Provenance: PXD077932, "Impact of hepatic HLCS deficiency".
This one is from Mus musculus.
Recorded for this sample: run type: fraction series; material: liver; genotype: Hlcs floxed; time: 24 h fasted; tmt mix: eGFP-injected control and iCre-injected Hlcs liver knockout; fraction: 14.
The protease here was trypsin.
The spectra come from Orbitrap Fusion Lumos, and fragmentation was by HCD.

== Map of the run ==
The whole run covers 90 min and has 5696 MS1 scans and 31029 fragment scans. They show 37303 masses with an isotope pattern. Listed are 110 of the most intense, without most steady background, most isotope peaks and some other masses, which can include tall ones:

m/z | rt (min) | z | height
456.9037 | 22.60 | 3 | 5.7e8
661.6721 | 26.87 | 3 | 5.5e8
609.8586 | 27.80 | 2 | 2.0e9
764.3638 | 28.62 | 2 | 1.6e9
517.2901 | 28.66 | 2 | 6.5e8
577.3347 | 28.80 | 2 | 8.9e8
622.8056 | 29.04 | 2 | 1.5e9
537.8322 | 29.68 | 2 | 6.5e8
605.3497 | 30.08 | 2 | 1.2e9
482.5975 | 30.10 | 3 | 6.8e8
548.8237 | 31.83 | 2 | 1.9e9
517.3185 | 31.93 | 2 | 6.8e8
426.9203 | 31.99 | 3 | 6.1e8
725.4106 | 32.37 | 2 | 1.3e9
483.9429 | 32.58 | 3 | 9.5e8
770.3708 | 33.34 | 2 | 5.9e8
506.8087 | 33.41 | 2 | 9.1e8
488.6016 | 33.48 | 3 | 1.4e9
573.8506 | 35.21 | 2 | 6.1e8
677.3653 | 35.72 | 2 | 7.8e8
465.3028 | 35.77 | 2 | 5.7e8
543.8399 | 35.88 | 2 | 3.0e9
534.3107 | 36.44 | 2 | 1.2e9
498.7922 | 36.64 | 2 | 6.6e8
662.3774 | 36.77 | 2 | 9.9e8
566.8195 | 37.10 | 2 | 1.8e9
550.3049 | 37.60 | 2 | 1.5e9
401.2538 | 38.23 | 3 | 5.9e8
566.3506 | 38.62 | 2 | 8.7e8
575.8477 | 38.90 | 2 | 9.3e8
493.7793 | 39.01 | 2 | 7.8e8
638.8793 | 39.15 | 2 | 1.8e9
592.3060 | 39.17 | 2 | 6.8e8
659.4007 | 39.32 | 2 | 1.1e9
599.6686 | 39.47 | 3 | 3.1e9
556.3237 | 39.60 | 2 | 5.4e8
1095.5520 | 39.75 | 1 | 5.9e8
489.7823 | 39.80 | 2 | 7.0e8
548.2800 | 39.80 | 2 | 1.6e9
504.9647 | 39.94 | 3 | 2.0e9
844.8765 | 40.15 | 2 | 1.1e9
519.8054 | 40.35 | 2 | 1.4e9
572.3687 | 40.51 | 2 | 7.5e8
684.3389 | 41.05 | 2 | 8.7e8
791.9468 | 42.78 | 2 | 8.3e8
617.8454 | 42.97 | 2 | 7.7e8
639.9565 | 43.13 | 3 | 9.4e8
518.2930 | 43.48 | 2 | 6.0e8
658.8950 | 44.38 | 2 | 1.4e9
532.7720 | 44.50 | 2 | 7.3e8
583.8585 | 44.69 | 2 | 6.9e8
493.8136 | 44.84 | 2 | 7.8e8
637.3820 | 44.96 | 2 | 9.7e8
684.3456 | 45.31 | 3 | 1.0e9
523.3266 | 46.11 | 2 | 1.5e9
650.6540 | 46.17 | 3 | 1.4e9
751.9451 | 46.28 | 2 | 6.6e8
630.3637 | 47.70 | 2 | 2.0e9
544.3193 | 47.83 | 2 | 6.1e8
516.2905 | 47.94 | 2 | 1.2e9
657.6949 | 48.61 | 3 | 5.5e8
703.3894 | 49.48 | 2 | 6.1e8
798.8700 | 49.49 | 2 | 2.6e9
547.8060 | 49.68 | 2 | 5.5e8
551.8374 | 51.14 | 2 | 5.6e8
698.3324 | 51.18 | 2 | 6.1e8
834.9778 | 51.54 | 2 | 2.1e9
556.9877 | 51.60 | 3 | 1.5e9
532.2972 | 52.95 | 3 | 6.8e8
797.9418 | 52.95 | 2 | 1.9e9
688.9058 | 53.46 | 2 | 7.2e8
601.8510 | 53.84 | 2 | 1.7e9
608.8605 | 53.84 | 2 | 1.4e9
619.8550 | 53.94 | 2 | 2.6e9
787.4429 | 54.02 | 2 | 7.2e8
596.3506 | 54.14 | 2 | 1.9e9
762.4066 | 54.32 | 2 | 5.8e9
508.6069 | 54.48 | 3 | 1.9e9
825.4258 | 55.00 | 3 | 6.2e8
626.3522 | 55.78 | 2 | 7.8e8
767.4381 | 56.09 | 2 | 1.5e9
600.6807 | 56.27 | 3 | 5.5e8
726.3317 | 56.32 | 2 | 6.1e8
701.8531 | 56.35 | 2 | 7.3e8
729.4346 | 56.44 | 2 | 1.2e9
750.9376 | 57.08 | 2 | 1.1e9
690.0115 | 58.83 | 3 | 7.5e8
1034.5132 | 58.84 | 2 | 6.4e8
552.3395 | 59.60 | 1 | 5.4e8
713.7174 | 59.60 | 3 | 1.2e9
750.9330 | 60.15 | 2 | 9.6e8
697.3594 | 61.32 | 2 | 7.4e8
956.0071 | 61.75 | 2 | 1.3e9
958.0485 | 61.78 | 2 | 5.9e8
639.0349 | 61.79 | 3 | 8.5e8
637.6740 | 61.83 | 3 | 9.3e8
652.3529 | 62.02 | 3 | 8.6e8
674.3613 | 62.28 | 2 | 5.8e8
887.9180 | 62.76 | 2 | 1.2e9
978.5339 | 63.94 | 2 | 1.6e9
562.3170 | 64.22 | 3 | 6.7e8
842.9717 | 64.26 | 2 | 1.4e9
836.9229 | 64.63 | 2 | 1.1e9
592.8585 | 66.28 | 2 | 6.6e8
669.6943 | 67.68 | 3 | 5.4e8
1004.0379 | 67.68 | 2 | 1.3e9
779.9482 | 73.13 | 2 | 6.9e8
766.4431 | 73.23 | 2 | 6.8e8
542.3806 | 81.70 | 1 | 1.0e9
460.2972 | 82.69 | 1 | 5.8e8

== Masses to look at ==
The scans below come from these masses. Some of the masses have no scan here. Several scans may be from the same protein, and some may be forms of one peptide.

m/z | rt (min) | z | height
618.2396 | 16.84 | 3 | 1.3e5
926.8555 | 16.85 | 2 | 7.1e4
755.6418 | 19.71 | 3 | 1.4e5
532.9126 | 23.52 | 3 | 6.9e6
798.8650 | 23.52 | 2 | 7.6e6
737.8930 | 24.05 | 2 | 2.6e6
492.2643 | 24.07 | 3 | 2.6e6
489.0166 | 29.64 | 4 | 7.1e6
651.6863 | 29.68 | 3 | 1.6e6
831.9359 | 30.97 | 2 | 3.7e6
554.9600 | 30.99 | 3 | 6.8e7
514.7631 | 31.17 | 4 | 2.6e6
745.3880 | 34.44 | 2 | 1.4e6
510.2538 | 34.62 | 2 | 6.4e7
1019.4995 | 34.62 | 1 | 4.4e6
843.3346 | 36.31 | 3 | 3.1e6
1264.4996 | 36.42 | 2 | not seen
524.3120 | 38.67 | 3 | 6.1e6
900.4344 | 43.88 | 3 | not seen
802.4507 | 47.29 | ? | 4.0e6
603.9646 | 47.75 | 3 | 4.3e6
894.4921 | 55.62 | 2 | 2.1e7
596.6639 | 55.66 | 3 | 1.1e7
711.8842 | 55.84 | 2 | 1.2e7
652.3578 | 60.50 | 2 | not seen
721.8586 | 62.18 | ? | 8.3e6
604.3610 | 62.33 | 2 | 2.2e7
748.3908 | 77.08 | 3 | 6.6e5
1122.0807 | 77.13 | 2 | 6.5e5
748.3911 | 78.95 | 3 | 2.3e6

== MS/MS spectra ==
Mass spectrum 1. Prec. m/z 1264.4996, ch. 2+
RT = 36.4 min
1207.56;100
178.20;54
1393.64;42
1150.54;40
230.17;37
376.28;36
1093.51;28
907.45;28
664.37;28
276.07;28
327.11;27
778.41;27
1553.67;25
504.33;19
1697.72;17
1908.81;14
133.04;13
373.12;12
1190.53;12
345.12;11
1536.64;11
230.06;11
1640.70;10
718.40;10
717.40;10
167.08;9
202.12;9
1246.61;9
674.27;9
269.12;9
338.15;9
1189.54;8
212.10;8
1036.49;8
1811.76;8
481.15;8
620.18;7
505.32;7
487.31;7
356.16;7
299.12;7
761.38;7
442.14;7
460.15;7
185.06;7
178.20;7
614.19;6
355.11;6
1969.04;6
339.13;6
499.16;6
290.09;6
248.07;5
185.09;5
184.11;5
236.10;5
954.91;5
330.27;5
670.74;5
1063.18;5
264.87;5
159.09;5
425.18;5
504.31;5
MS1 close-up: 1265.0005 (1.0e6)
Best hit: C(cam)DPSC(cam)PNGSC(cam)WGGGEENC(cam)QK(tmt), 0.99
Fragment ions:
y1: 376.28
y2: 504.33
y3: 664.37
y4: 778.41
y5: 907.45
y6: 1036.49
y7: 1093.51
y8: 1150.54
y9: 1207.56
y10: 1393.64
y11: 1553.67
y12: 1640.70
y13: 1697.72
y14: 1811.76
y15: 1908.81
y15^2: 954.91
b2: 276.07
b3: 373.12
b4: 460.15
b5: 620.18
y2-NH3: 487.31
y4-NH3: 761.38
y9-H2O: 1189.54
y9-NH3: 1190.53
y11-NH3: 1536.64
b3-H2O: 355.11
b4-H2O: 442.14
a1: 133.04
a2: 248.07
a3: 345.12
int(PS-H2O): 167.08
int(PN-CO): 184.11
int(PS): 185.09
int(PN): 212.10
int(PNG): 269.12
int(PNGS): 356.16
imm. W: 159.09
tag ion: 230.17

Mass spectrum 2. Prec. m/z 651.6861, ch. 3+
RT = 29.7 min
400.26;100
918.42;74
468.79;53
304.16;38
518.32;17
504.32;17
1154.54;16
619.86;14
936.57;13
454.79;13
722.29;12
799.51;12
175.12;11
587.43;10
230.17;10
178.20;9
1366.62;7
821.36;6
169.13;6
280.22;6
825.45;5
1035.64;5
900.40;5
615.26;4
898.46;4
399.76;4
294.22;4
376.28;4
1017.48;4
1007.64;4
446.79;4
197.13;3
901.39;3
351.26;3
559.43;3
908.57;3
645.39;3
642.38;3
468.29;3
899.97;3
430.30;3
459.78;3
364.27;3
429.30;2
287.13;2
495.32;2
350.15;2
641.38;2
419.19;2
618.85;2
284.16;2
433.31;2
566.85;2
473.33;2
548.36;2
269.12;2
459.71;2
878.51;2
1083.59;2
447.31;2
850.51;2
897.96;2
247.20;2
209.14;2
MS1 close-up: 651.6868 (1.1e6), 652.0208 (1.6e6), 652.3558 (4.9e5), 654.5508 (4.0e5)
Best hit: (tmt)-K(tmt)PDHVPVSSEDER, 0.99
Fragment ions:
y1: 175.12
y2: 304.16
y3: 419.19
y6: 722.29
y7: 821.36
y8: 918.42
y8^2: 459.71
y9: 1017.48
y10: 1154.54
y12: 1366.62
b1: 587.43
b1^2: 294.22
b3: 799.51
b3^2: 400.26
b4: 936.57
b4^2: 468.79
b5: 1035.64
b5^2: 518.32
b6^2: 566.85
b11^2: 825.45
y2-NH3: 287.13
y8-H2O: 900.40
y8-NH3: 901.39
b4-H2O^2: 459.78
a1: 559.43
a4: 908.57
a5: 1007.64
int(VP-CO): 169.13
int(VP): 197.13
int(PVS): 284.16
int(PDH): 350.15
int(PVSSED): 615.26
tag ion: 230.17

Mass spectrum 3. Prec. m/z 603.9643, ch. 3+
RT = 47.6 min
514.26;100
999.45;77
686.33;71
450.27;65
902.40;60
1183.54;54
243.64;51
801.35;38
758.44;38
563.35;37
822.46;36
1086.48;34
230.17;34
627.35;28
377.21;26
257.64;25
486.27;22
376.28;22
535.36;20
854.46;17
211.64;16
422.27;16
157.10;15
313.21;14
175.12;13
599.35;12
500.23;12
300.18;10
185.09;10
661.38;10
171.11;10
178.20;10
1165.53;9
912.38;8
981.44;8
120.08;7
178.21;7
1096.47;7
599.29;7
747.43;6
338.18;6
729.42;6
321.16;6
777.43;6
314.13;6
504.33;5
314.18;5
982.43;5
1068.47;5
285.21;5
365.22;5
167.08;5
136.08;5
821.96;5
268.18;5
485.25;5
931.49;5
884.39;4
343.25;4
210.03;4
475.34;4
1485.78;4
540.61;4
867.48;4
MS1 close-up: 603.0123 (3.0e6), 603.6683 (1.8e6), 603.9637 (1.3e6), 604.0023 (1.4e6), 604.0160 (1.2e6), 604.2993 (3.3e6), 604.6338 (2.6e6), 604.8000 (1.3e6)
Best hit: (tmt)-M(ox)HLPSPTDSNFYR, 0.99
Fragment ions:
y1: 175.12
y2: 338.18
y3: 485.25
y4: 599.29
y5: 686.33
y6: 801.35
y7: 902.40
y8: 999.45
y8^2: 500.23
y9: 1086.48
y10: 1183.54
b1: 377.21
b2: 514.26
b2^2: 257.64
b3: 627.35
b3^2: 314.18
y2-NH3: 321.16
y7-H2O: 884.39
y8-H2O: 981.44
y8-NH3: 982.43
y9-H2O: 1068.47
y10-H2O: 1165.53
b2-CH4SO: 450.27
b3-CH4SO: 563.35
b5-CH4SO: 747.43
a2: 486.27
a3: 599.35
int(PS-CO): 157.10
int(PS-H2O): 167.08
int(PS): 185.09
int(PTD): 314.13
imm. F: 120.08
imm. Y: 136.08
tag ion: 230.17

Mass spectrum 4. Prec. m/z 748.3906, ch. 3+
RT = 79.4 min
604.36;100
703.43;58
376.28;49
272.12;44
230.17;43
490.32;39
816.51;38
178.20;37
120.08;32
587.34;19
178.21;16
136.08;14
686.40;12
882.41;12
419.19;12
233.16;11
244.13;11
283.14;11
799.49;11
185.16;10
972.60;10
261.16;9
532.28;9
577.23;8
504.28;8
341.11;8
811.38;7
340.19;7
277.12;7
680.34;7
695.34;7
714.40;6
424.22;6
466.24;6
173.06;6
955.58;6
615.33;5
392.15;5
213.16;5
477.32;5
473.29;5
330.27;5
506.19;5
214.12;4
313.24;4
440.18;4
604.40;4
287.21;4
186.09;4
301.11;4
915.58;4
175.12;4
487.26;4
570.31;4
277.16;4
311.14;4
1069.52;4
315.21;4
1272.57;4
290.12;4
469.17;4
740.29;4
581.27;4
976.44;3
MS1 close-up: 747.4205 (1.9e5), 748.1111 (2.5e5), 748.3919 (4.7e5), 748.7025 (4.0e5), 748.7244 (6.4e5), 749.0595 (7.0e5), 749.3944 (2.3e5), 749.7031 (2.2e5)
Best hit: DGVFLYFEDNAGVIVNNK(tmt), 0.99
Fragment ions:
y1: 376.28
y2: 490.32
y3: 604.36
y4: 703.43
y5: 816.51
y6: 915.58
y7: 972.60
b2: 173.06
b3: 272.12
b4: 419.19
b5: 532.28
b6: 695.34
y2-NH3: 473.29
y3-NH3: 587.34
y4-NH3: 686.40
y5-NH3: 799.49
y7-NH3: 955.58
a3: 244.13
a5: 504.28
int(VI-CO): 185.16
int(NA): 186.09
int(VI): 213.16
int(VN): 214.12
int(FL-CO): 233.16
int(FL): 261.16
int(FE): 277.12
int(LY): 277.16
int(YF-CO): 283.14
int(DNA): 301.11
int(YF): 311.14
int(FED): 392.15
int(FLY): 424.22
int(YFE): 440.18
int(FEDN): 506.19
imm. F: 120.08
imm. Y: 136.08
tag ion: 230.17

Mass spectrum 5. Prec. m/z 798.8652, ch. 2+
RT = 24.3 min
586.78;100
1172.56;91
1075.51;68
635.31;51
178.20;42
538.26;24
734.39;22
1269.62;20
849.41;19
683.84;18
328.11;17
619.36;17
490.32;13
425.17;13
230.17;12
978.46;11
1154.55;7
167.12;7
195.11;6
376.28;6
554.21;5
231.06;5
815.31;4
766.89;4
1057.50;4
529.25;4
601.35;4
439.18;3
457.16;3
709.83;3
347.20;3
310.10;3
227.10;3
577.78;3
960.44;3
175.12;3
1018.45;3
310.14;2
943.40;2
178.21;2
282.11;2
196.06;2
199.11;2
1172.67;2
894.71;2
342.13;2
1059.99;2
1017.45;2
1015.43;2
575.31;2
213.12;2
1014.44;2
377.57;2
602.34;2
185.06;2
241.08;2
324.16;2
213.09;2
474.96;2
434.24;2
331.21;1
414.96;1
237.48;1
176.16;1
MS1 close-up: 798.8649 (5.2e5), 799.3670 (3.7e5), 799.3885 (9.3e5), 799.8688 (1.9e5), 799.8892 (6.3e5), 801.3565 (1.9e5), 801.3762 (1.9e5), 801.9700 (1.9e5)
Best hit: DDPPPPEDDENK(tmt), 0.99
Fragment ions:
y1: 376.28
y2: 490.32
y3: 619.36
y4: 734.39
y5: 849.41
y6: 978.46
y7: 1075.51
y7^2: 538.26
y8: 1172.56
y8^2: 586.78
y9: 1269.62
y9^2: 635.31
y10^2: 683.84
b2: 231.06
b3: 328.11
b4: 425.17
y3-H2O: 601.35
y3-NH3: 602.34
y6-H2O: 960.44
y7-H2O: 1057.50
y7-H2O^2: 529.25
y8-H2O: 1154.55
y8-H2O^2: 577.78
b3-H2O: 310.10
int(PP-CO): 167.12
int(PP): 195.11
int(PE-CO): 199.11
int(DP): 213.09
int(PE): 227.10
int(DPP): 310.14
int(PPE): 324.16
int(PED): 342.13
int(PPED): 439.18
int(PEDD): 457.16
int(PPEDD): 554.21
tag ion: 230.17

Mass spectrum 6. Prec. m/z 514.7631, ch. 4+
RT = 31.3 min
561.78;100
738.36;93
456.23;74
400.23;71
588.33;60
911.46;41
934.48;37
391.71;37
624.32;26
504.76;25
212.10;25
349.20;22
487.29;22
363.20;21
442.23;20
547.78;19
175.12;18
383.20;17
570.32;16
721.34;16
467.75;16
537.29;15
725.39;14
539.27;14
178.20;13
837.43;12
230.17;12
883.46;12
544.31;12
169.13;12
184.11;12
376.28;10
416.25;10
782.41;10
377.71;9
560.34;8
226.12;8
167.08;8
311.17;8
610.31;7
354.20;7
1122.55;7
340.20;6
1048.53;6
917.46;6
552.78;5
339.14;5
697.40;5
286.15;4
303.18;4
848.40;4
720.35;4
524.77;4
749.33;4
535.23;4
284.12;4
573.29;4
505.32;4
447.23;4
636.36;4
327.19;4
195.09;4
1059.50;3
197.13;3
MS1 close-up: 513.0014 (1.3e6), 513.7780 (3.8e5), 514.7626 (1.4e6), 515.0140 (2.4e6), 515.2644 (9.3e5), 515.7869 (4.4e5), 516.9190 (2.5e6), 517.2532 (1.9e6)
Best hit: (tmt)-WATHGEPNPVNSHPQR, 0.99
Fragment ions:
y1: 175.12
y2: 303.18
y3: 400.23
y4: 537.29
y5: 624.32
y6: 738.36
y7: 837.43
y8: 934.48
y8^2: 467.75
y9: 1048.53
y9^2: 524.77
y10^2: 573.29
b1: 416.25
b2: 487.29
b3: 588.33
b4: 725.39
b4^2: 363.20
b5: 782.41
b5^2: 391.71
b6: 911.46
b6^2: 456.23
b7^2: 504.76
b8: 1122.55
b8^2: 561.78
b9^2: 610.31
y2-NH3: 286.15
y3-NH3: 383.20
y6-H2O: 720.35
y6-NH3: 721.34
y8-NH3: 917.46
b3-H2O: 570.32
b4-H2O^2: 354.20
b6-H2O^2: 447.23
b8-H2O^2: 552.78
a3: 560.34
a4: 697.40
a6: 883.46
int(PV-CO): 169.13
int(PN-CO): 184.11
int(HG): 195.09
int(PV): 197.13
int(PN): 212.10
int(PQ): 226.12
int(GEP): 284.12
int(NPV): 311.17
int(NSH): 339.14
tag ion: 230.17

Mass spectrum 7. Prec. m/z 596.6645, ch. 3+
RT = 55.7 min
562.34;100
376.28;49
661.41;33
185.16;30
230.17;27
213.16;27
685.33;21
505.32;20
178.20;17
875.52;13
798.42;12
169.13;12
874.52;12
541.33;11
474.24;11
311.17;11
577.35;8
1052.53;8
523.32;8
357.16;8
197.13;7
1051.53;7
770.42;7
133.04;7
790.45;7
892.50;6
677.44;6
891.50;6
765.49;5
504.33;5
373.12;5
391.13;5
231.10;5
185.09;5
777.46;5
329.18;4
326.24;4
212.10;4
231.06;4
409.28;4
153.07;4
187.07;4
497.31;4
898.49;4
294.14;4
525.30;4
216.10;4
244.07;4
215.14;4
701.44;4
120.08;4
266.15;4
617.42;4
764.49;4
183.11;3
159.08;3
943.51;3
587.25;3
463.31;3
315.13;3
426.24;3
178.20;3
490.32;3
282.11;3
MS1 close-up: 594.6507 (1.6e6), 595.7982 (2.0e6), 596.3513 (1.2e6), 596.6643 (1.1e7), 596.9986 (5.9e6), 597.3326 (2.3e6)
Best hit: IVLTNPVC(cam)TEVGEK(tmt), 0.99
Fragment ions:
y1: 376.28
y2: 505.32
y3: 562.34
y4: 661.41
y5: 790.45
y6: 891.50
y7: 1051.53
b2: 213.16
b3: 326.24
b5: 541.33
b4-H2O: 409.28
b5-H2O: 523.32
a2: 185.16
int(GE-CO): 159.08
int(PV-CO): 169.13
int(GE): 187.07
int(PV): 197.13
int(NP): 212.10
int(LT): 215.14
int(TN): 216.10
int(TE): 231.10
int(NPV): 311.17
int(LTN): 329.18
int(PVC(cam)): 357.16
int(C(cam)TE-H2O): 373.12
int(C(cam)TE): 391.13
int(LTNP): 426.24
int(PVC(cam)TE): 587.25
imm. C(cam): 133.04
tag ion: 230.17
y6 M+1: 892.50
y7 M+1: 1052.53

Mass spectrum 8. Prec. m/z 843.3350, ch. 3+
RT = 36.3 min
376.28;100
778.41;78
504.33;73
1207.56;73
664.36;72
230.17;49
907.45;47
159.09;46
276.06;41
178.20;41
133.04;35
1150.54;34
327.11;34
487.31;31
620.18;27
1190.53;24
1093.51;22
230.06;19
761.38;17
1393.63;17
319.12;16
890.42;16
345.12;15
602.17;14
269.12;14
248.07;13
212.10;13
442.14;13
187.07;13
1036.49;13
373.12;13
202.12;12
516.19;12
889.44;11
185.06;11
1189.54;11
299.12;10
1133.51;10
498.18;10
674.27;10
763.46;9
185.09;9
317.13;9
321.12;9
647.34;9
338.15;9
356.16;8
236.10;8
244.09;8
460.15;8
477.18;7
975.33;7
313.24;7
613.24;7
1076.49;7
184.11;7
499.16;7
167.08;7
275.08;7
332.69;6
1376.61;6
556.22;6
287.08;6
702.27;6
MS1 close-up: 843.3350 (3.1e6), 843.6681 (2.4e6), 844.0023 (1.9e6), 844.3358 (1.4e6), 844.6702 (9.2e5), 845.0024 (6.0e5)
The same neutral mass as scan 1, at another charge and at about the same time. The peaks in common include scan 1's y3, y4, y5, y6, y7, y8, y9 and y10.
Best hit: C(cam)DPSC(cam)PNGSC(cam)WGGGEENC(cam)QK(tmt), 0.99
Fragment ions:
y1: 376.28
y2: 504.33
y3: 664.36
y3^2: 332.69
y4: 778.41
y5: 907.45
y6: 1036.49
y7: 1093.51
y8: 1150.54
y9: 1207.56
y10: 1393.63
b2: 276.06
b3: 373.12
b4: 460.15
b5: 620.18
b9: 975.33
y2-NH3: 487.31
y3-NH3: 647.34
y4-NH3: 761.38
y5-H2O: 889.44
y5-NH3: 890.42
y7-NH3: 1076.49
y8-NH3: 1133.51
y9-H2O: 1189.54
y9-NH3: 1190.53
y10-NH3: 1376.61
b4-H2O: 442.14
b5-H2O: 602.17
a1: 133.04
a2: 248.07
a3: 345.12
int(PS-H2O): 167.08
int(PN-CO): 184.11
int(PS): 185.09
int(GE): 187.07
int(PN): 212.10
int(EN): 244.09
int(PNG): 269.12
int(NC(cam)): 275.08
int(PNGS): 356.16
int(PNGSC(cam)): 516.19
int(PSC(cam)PN): 556.22
int(PSC(cam)PNG): 613.24
int(PNGSC(cam)W): 702.27
imm. W: 159.09
tag ion: 230.17

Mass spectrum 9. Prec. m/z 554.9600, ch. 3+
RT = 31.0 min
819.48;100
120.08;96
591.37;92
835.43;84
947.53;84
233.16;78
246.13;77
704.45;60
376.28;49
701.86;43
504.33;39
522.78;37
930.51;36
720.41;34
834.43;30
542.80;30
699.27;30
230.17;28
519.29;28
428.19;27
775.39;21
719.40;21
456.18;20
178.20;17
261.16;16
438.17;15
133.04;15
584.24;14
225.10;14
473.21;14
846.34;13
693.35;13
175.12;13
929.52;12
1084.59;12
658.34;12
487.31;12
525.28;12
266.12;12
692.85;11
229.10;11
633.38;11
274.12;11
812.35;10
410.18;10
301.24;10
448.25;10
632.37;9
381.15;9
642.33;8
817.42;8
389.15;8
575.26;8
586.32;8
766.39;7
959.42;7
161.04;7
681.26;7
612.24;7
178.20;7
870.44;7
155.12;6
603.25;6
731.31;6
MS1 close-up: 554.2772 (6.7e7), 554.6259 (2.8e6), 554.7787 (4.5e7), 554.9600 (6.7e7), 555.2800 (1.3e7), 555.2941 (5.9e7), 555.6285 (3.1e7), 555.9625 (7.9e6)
Best hit: IFSGSSHQDLSQK(tmt), 0.50 or LFSGSSHQDLSQK(tmt), 0.50
Fragment ions for the first candidate:
y1: 376.28
y2: 504.33
y3: 591.37
y4: 704.45
y5: 819.48
y6: 947.53
y7: 1084.59
y7^2: 542.80
y8^2: 586.32
y10^2: 658.34
y11^2: 701.86
y12^2: 775.39
b2: 261.16
b9: 959.42
y2-NH3: 487.31
y6-H2O: 929.52
y6-NH3: 930.51
y11-H2O^2: 692.85
y11-NH3^2: 693.35
y12-H2O^2: 766.39
a2: 233.16
int(SH): 225.10
int(HQ): 266.12
int(HQD): 381.15
imm. F: 120.08
tag ion: 230.17

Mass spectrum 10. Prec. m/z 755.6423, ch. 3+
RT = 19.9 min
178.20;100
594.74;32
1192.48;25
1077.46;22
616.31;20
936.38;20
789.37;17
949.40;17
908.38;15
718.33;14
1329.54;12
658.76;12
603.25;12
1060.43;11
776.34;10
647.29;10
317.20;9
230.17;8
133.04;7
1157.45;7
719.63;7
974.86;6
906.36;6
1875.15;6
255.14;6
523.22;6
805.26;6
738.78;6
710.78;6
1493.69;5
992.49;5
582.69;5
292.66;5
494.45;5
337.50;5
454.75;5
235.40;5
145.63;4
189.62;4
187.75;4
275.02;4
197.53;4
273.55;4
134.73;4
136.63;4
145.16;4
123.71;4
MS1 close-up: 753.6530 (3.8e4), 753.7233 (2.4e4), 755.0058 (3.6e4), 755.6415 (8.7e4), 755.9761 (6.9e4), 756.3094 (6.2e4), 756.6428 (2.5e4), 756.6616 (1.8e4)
Best hit: (tmt)-SPSDC(cam)C(cam)HN(deam)QC(cam)AAGC(cam)TGPR, 0.99
Fragment ions:
y6: 647.29
y7: 718.33
y8: 789.37
y9: 949.40
y10: 1077.46
y11: 1192.48
y12: 1329.54
y17^2: 974.86
b1: 317.20
b4: 616.31
b5: 776.34
b6: 936.38
b8^2: 594.74
b9^2: 658.76
b10^2: 738.78
y2-NH3: 255.14
y10-NH3: 1060.43
a6: 908.38
imm. C(cam): 133.04
tag ion: 230.17

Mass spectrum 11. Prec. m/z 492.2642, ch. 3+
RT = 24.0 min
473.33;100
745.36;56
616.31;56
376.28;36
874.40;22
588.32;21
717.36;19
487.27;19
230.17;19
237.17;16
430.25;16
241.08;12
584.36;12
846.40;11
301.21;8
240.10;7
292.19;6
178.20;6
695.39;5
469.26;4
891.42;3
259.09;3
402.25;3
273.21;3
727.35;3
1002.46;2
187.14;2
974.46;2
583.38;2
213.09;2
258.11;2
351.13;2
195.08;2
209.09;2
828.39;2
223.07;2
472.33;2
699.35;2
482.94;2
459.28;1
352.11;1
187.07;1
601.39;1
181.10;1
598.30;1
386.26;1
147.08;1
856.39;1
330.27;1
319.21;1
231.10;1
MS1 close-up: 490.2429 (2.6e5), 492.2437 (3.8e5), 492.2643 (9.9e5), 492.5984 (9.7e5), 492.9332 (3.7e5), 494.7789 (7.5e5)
Best hit: (tmt)-AEGEEEQPK(tmt), 0.99
Fragment ions:
y1: 376.28
y2: 473.33
y2^2: 237.17
y3: 601.39
b1: 301.21
b2: 430.25
b3: 487.27
b4: 616.31
b5: 745.36
b6: 874.40
b7: 1002.46
y3-H2O: 583.38
y3-NH3: 584.36
b3-H2O: 469.26
b4-H2O: 598.30
b5-H2O: 727.35
b6-H2O: 856.39
a1: 273.21
a2: 402.25
a3: 459.28
a4: 588.32
a5: 717.36
a6: 846.40
a7: 974.46
int(EG): 187.07
int(EE-CO): 231.10
int(EQ-H2O): 240.10
int(EE-H2O): 241.08
int(EQ): 258.11
int(EE): 259.09
tag ion: 230.17

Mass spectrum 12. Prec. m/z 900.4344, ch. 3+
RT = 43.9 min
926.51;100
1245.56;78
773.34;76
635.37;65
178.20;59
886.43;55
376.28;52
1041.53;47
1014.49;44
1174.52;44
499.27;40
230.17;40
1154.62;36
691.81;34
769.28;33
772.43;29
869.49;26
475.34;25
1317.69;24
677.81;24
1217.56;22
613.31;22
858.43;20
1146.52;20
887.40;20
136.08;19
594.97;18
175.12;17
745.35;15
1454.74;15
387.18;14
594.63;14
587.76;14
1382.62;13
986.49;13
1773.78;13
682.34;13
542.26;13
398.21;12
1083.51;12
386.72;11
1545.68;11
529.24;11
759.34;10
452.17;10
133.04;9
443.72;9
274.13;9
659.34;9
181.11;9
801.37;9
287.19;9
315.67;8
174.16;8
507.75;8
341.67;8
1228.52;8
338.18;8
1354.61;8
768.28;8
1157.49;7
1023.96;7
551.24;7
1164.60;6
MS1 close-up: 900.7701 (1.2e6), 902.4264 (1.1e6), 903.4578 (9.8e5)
Best hit: (tmt)-GPDNC(cam)IQC(cam)AHYIDGPHC(cam)VK(tmt), 0.99
Fragment ions:
y1: 376.28
y2: 475.34
y3: 635.37
y4: 772.43
y4^2: 386.72
y5: 869.49
y6: 926.51
y7: 1041.53
y8: 1154.62
y9: 1317.69
y9^2: 659.34
y10: 1454.74
b1: 287.19
b3: 499.27
b4: 613.31
b5: 773.34
b6: 886.43
b7: 1014.49
b8: 1174.52
b9: 1245.56
b10: 1382.62
b10^2: 691.81
b11: 1545.68
b13: 1773.78
b13^2: 887.40
b8-NH3: 1157.49
b16-H2O^2: 1023.96
a5: 745.35
a6: 858.43
a7: 986.49
a8: 1146.52
a9: 1217.56
a10: 1354.61
int(GPHC(cam)): 452.17
int(HYID): 529.24
imm. C(cam): 133.04
imm. Y: 136.08
tag ion: 230.17

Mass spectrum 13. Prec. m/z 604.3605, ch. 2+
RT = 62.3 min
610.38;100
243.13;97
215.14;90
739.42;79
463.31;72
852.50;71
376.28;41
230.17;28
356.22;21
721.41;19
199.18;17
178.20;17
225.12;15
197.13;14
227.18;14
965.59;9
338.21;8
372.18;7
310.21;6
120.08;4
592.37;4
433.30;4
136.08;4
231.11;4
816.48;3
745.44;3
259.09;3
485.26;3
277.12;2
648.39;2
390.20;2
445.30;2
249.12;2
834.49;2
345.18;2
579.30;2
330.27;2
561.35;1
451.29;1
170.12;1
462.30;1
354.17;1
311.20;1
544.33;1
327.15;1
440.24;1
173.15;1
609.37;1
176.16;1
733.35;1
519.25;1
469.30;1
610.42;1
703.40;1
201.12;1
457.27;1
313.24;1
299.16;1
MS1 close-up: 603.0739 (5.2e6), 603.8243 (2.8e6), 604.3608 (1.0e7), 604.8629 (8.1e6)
Best hit: ELILEFSK(tmt), 0.99
Fragment ions:
y1: 376.28
y2: 463.31
y3: 610.38
y4: 739.42
y5: 852.50
y6: 965.59
b2: 243.13
b3: 356.22
b4: 469.30
y2-H2O: 445.30
y3-H2O: 592.37
y4-H2O: 721.41
y5-H2O: 834.49
b2-H2O: 225.12
b3-H2O: 338.21
b4-H2O: 451.29
a2: 215.14
int(LI-CO): 199.18
int(LI): 227.18
int(EF-CO): 249.12
int(EF): 277.12
int(LEF): 390.20
imm. F: 120.08
tag ion: 230.17

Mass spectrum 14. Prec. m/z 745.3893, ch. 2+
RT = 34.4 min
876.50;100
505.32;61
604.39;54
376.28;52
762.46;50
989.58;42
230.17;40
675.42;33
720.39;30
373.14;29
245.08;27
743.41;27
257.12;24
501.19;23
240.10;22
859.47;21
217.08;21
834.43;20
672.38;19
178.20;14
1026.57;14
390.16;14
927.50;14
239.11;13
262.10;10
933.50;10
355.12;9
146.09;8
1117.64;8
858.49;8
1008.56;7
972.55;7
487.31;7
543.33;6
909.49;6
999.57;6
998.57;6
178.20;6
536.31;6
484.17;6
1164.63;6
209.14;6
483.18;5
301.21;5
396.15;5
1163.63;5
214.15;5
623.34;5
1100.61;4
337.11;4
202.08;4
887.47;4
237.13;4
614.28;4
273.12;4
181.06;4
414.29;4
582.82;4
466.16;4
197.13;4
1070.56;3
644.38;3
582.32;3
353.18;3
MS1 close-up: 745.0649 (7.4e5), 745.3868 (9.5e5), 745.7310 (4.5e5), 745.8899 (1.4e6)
Best hit: DEQQINSAVEK(tmt), 0.99
Fragment ions:
y1: 376.28
y2: 505.32
y3: 604.39
y4: 675.42
y5: 762.46
y6: 876.50
y7: 989.58
y8: 1117.64
b2: 245.08
b3: 373.14
b4: 501.19
b5: 614.28
y2-H2O: 487.31
y6-H2O: 858.49
y6-NH3: 859.47
y7-NH3: 972.55
y8-NH3: 1100.61
b3-H2O: 355.12
b4-H2O: 483.18
b4-NH3: 484.17
a2: 217.08
int(NS): 202.08
int(QQ): 257.12
int(NSA): 273.12
tag ion: 230.17

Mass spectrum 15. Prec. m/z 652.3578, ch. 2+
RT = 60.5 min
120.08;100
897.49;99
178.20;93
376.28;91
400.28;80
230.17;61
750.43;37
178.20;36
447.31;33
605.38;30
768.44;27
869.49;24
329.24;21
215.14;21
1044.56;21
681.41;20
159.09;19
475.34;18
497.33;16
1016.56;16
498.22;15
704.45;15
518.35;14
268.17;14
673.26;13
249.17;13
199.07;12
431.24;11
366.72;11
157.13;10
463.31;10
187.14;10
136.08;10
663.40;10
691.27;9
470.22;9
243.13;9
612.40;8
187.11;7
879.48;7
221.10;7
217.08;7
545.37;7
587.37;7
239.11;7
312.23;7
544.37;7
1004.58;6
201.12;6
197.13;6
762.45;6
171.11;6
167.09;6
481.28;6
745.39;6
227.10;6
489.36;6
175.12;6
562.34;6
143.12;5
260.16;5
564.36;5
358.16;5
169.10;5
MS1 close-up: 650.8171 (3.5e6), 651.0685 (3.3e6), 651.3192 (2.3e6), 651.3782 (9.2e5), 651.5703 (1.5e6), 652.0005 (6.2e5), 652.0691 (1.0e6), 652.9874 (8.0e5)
Best hit: (tmt)-VAPPSSEFIGA, 0.99
Fragment ions:
y3: 260.16
b1: 329.24
b2: 400.28
b3: 497.33
b5: 681.41
b6: 768.44
b7: 897.49
b8: 1044.56
b5-H2O: 663.40
b6-H2O: 750.43
b7-H2O: 879.48
a7: 869.49
a8: 1016.56
int(PPSSE): 498.22
imm. F: 120.08
tag ion: 230.17

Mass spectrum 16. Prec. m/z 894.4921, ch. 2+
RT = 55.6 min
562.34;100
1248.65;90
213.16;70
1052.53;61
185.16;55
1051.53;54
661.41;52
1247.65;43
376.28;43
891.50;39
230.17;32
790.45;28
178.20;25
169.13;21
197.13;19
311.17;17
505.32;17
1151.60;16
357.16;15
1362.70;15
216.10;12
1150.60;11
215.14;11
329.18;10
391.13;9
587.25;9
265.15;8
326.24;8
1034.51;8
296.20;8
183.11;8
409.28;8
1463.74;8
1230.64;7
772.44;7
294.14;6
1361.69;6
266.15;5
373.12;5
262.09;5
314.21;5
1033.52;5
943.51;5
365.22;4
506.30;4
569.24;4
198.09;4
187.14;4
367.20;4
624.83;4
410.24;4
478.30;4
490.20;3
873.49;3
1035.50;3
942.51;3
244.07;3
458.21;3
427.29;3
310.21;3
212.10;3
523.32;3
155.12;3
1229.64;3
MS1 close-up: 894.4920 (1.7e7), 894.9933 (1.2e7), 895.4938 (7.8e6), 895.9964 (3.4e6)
Same neutral mass as scan 7, in a different charge state and at about the same time. Recurring here: that scan's b3, y1, y2, y3, y4, y5, y6 and y7.
Best hit: IVLTNPVC(cam)TEVGEK(tmt), 0.99
Fragment ions:
y1: 376.28
y2: 505.32
y3: 562.34
y4: 661.41
y5: 790.45
y6: 891.50
y7: 1051.53
y8: 1150.60
y9: 1247.65
y10: 1361.69
b2: 213.16
b3: 326.24
b4: 427.29
y5-H2O: 772.44
y6-H2O: 873.49
y7-H2O: 1033.52
y7-NH3: 1034.51
y9-H2O: 1229.64
b4-H2O: 409.28
b5-H2O: 523.32
a2: 185.16
int(PV-CO): 169.13
int(LT-CO): 187.14
int(PV): 197.13
int(TN-H2O): 198.09
int(NP): 212.10
int(LT): 215.14
int(TN): 216.10
int(C(cam)T-H2O): 244.07
int(C(cam)T): 262.09
int(VLT-H2O): 296.20
int(NPV): 311.17
int(VLT): 314.21
int(LTN): 329.18
int(PVC(cam)): 357.16
int(C(cam)TE-H2O): 373.12
int(C(cam)TE): 391.13
int(PVC(cam)T): 458.21
int(VC(cam)TE): 490.20
int(PVC(cam)TE): 587.25
tag ion: 230.17
y7 M+1: 1052.53

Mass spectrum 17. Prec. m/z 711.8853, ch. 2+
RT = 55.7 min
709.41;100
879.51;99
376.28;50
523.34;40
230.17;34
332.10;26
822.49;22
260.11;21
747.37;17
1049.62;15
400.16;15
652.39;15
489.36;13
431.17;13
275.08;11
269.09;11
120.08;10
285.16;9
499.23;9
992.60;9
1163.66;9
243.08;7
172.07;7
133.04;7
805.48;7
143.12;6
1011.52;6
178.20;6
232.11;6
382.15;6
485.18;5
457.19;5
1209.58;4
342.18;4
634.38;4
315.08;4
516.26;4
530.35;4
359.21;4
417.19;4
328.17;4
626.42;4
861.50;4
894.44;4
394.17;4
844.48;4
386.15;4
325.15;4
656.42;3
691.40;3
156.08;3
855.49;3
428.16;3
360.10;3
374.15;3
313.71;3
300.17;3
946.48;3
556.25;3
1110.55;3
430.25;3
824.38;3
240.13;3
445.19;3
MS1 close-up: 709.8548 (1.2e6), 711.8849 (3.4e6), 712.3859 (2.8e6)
Best hit: VC(cam)NGIGIGEFK(tmt), 0.99
Fragment ions:
y1: 376.28
y2: 523.34
y3: 652.39
y4: 709.41
y5: 822.49
y6: 879.51
y7: 992.60
y8: 1049.62
y9: 1163.66
b2: 260.11
b3: 374.15
b4: 431.17
y3-H2O: 634.38
y4-H2O: 691.40
y6-H2O: 861.50
a2: 232.11
int(NG): 172.07
int(C(cam)N): 275.08
int(NGI): 285.16
int(C(cam)NG): 332.10
int(NGIG): 342.18
int(C(cam)NGI): 445.19
imm. F: 120.08
imm. C(cam): 133.04
tag ion: 230.17

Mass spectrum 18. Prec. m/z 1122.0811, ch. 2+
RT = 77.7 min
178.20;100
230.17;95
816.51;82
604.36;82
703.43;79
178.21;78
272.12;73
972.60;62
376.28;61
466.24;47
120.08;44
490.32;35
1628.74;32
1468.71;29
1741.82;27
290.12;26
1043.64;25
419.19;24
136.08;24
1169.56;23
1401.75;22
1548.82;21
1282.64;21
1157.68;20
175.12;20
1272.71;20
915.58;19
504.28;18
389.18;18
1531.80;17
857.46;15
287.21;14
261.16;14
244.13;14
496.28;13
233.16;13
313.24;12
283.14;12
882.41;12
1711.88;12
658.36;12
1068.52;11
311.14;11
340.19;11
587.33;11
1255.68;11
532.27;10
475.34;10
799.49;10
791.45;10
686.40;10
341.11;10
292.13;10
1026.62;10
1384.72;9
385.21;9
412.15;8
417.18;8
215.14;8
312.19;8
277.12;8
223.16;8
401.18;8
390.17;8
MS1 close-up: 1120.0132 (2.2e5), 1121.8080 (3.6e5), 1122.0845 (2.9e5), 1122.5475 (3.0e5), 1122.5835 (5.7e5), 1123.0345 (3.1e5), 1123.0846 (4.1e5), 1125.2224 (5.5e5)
The same neutral mass as scan 4, at another charge, but 2 min earlier. Recurring here: that scan's b5, y1, y2, y3, y4, y5, y6 and y7.
Best hit: DGVFLYFEDNAGVIVNNK(tmt), 0.99
Fragment ions:
y1: 376.28
y2: 490.32
y3: 604.36
y4: 703.43
y5: 816.51
y6: 915.58
y7: 972.60
y8: 1043.64
y9: 1157.68
y10: 1272.71
y11: 1401.75
y12: 1548.82
y13: 1711.88
b3: 272.12
b4: 419.19
b5: 532.27
y3-NH3: 587.33
y4-NH3: 686.40
y5-NH3: 799.49
y8-NH3: 1026.62
y10-NH3: 1255.68
y11-NH3: 1384.72
y12-NH3: 1531.80
b4-H2O: 401.18
a3: 244.13
a5: 504.28
int(FL-CO): 233.16
int(FL): 261.16
int(FE): 277.12
int(YF-CO): 283.14
int(YF): 311.14
imm. F: 120.08
imm. Y: 136.08
tag ion: 230.17

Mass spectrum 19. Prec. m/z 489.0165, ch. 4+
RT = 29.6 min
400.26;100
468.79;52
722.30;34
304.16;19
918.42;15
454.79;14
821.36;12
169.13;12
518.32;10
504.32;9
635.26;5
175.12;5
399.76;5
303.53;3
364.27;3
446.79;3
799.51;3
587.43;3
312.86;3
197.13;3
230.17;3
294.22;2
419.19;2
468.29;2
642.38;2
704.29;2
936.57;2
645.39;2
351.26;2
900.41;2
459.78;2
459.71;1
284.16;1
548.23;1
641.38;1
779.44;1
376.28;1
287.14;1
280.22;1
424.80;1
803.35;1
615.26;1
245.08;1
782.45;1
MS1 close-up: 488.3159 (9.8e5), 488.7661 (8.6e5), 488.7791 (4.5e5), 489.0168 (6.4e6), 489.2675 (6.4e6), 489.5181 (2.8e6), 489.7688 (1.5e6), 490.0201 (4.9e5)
Same neutral mass as scan 2, at another charge and at about the same time. Shared peaks include that scan's b5^2, y1, y2, y3, y6, y7, y8 and y8^2.
Best hit: (tmt)-K(tmt)PDHVPVSSEDER, 0.99
Fragment ions:
y1: 175.12
y2: 304.16
y3: 419.19
y4: 548.23
y5: 635.26
y6: 722.30
y7: 821.36
y8: 918.42
y8^2: 459.71
b1: 587.43
b1^2: 294.22
b3: 799.51
b3^2: 400.26
b4: 936.57
b4^2: 468.79
b4^3: 312.86
b5^2: 518.32
y2-NH3: 287.14
y6-H2O: 704.29
y7-H2O: 803.35
y8-H2O: 900.41
b4-H2O^2: 459.78
int(VP-CO): 169.13
int(VP): 197.13
int(ED): 245.08
int(PVS): 284.16
int(PVSSED): 615.26
tag ion: 230.17

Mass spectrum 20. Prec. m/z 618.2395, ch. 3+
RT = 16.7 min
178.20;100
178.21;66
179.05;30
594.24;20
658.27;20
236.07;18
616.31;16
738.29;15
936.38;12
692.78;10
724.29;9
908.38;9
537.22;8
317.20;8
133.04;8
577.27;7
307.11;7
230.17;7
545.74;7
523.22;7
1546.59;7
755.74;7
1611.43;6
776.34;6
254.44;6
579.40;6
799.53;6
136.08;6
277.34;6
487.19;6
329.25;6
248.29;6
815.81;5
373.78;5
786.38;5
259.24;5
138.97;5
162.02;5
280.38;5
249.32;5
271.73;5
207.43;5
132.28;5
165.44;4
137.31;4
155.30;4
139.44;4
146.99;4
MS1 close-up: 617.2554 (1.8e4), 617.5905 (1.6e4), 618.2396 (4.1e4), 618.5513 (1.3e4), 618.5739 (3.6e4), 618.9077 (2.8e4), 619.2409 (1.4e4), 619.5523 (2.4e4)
Relative to scan 10, this peptide measures about 412.21 Da lighter. The peaks in common include scan 10's b1, b4, b5 and b6.
Best hit: (tmt)-SPSDC(cam)C(cam)HNQC(cam)AAGC(cam), 0.99
Fragment ions:
y1: 179.05
y2: 236.07
y3: 307.11
b1: 317.20
b4: 616.31
b5: 776.34
b6: 936.38
b7^2: 537.22
b8^2: 594.24
b9^2: 658.27
b10^2: 738.29
b11: 1546.59
a6: 908.38
imm. C(cam): 133.04
tag ion: 230.17

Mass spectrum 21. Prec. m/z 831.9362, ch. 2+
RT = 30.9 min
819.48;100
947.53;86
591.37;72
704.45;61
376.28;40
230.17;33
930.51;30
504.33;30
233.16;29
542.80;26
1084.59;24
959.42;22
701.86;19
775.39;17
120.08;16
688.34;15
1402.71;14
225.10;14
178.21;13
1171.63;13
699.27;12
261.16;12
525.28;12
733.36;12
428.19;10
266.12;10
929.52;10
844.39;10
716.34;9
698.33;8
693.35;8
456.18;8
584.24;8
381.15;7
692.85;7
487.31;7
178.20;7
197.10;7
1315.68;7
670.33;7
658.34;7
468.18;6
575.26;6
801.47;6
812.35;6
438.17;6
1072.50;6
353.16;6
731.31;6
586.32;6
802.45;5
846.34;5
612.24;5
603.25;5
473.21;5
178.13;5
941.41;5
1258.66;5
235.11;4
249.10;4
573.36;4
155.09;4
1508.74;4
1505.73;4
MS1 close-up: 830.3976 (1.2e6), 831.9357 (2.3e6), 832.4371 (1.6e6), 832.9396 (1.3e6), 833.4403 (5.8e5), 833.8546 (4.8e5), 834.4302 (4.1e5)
Best hit: IFSGSSHQDLSQK(tmt), 0.50 or LFSGSSHQDLSQK(tmt), 0.50
Fragment ions for the first candidate:
y1: 376.28
y2: 504.33
y3: 591.37
y4: 704.45
y5: 819.48
y6: 947.53
y7: 1084.59
y7^2: 542.80
y8: 1171.63
y8^2: 586.32
y9: 1258.66
y10: 1315.68
y10^2: 658.34
y11: 1402.71
y11^2: 701.86
y12^2: 775.39
b2: 261.16
b7: 716.34
b8: 844.39
b9: 959.42
b10: 1072.50
y2-NH3: 487.31
y3-H2O: 573.36
y5-H2O: 801.47
y5-NH3: 802.45
y6-H2O: 929.52
y6-NH3: 930.51
y11-H2O^2: 692.85
y11-NH3^2: 693.35
b7-H2O: 698.33
b9-H2O: 941.41
a2: 233.16
a7: 688.34
int(SH-CO): 197.10
int(SH): 225.10
int(FS): 235.11
int(HQ): 266.12
int(SHQ): 353.16
int(HQD): 381.15
int(SHQD): 468.18
imm. F: 120.08
tag ion: 230.17

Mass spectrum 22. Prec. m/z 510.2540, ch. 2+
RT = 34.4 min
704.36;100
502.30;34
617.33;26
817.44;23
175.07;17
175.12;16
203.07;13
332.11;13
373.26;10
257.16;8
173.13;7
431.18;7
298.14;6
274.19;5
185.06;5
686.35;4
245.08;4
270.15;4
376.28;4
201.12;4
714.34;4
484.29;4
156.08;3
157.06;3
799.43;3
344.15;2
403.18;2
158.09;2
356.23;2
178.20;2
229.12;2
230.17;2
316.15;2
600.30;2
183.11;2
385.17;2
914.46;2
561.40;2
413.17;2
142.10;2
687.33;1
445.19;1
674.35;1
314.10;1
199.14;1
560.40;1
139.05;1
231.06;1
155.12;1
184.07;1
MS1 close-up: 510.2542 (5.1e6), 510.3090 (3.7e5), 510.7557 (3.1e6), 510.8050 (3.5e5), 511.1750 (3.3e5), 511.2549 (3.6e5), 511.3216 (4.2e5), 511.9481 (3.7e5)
Best hit: DSLSDEVVR, 0.99
Fragment ions:
y1: 175.12
y2: 274.19
y3: 373.26
y4: 502.30
y5: 617.33
y6: 704.36
y7: 817.44
b2: 203.07
b3: 316.15
b4: 403.18
y1-NH3: 158.09
y2-NH3: 257.16
y3-NH3: 356.23
y4-H2O: 484.29
y5-NH3: 600.30
y6-H2O: 686.35
y6-NH3: 687.33
y7-H2O: 799.43
b2-H2O: 185.06
b3-H2O: 298.14
b4-H2O: 385.17
a2: 175.07
int(SL-CO): 173.13
int(SL-H2O): 183.11
int(VV): 199.14
int(SL): 201.12
int(EV): 229.12
int(DE): 245.08
int(SDE-H2O): 314.10
int(SDE): 332.11
int(DEV): 344.15
int(SDEV): 431.18
int(LSDE): 445.19

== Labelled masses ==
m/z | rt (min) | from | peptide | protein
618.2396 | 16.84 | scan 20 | (tmt)-SPSDC(cam)C(cam)HNQC(cam)AAGC(cam) | Egfr
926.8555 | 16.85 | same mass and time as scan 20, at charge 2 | (tmt)-SPSDC(cam)C(cam)HNQC(cam)AAGC(cam) | Egfr
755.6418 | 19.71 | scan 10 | (tmt)-SPSDC(cam)C(cam)HN(deam)QC(cam)AAGC(cam)TGPR | Egfr
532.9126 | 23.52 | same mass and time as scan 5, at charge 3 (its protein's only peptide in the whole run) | DDPPPPEDDENK(tmt) | Skp1 (rests on one peptide)
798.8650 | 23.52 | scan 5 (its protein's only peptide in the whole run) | DDPPPPEDDENK(tmt) | Skp1 (rests on one peptide)
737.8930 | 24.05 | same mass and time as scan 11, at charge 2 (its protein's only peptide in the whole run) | (tmt)-AEGEEEQPK(tmt) | Rp2 (rests on one peptide)
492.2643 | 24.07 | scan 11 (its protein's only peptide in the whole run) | (tmt)-AEGEEEQPK(tmt) | Rp2 (rests on one peptide)
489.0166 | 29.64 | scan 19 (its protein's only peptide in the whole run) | (tmt)-K(tmt)PDHVPVSSEDER | Uba6 (rests on one peptide)
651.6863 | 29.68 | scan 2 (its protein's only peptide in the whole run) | (tmt)-K(tmt)PDHVPVSSEDER | Uba6 (rests on one peptide)
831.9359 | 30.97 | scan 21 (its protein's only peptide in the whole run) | IFSGSSHQDLSQK(tmt) (I or L uncertain) | Prps1 (rests on one peptide)
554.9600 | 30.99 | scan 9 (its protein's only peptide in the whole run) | IFSGSSHQDLSQK(tmt) (I or L uncertain) | Prps1 (rests on one peptide)
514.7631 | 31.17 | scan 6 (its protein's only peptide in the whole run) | (tmt)-WATHGEPNPVNSHPQR | Gfpt1 (rests on one peptide)
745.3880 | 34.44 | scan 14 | DEQQINSAVEK(tmt) | Hsdl2
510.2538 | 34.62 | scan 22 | DSLSDEVVR | Hsdl2
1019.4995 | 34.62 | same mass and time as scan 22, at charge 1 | DSLSDEVVR | Hsdl2
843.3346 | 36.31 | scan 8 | C(cam)DPSC(cam)PNGSC(cam)WGGGEENC(cam)QK(tmt) | Egfr
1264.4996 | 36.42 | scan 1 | C(cam)DPSC(cam)PNGSC(cam)WGGGEENC(cam)QK(tmt) | Egfr
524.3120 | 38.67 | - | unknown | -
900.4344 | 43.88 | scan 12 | (tmt)-GPDNC(cam)IQC(cam)AHYIDGPHC(cam)VK(tmt) | Egfr
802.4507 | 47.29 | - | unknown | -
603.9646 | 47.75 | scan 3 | (tmt)-M(ox)HLPSPTDSNFYR | Egfr
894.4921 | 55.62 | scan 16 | IVLTNPVC(cam)TEVGEK(tmt) | Eif2s3x (or a close relative)
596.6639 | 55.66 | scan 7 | IVLTNPVC(cam)TEVGEK(tmt) | Eif2s3x (or a close relative)
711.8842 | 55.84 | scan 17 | VC(cam)NGIGIGEFK(tmt) | Egfr
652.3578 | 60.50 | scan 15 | (tmt)-VAPPSSEFIGA | Egfr
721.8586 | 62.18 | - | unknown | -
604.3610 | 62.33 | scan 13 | ELILEFSK(tmt) | Egfr
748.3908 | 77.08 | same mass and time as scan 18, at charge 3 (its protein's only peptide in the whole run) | DGVFLYFEDNAGVIVNNK(tmt) | Rpl23 (rests on one peptide)
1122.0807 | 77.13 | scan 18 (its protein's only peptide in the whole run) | DGVFLYFEDNAGVIVNNK(tmt) | Rpl23 (rests on one peptide)
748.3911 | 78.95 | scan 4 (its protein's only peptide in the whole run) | DGVFLYFEDNAGVIVNNK(tmt) | Rpl23 (rests on one peptide)

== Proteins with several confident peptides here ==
- Scans 1, 3, 8, 10, 12, 13, 15, 17 and 20: 8 peptides of Epidermal growth factor receptor (Egfr, Q01279). These scans cover residues 190-209, 227-244, 336-346, 575-593, 965-972, 989-1001 and 1200-1210 of its 1210 residues.
- Scans 14 and 22: 2 peptides of Hydroxysteroid dehydrogenase-like protein 2 (Hsdl2, Q2TPA8). These scans cover residues 77-87 and 391-399 of its 490 residues.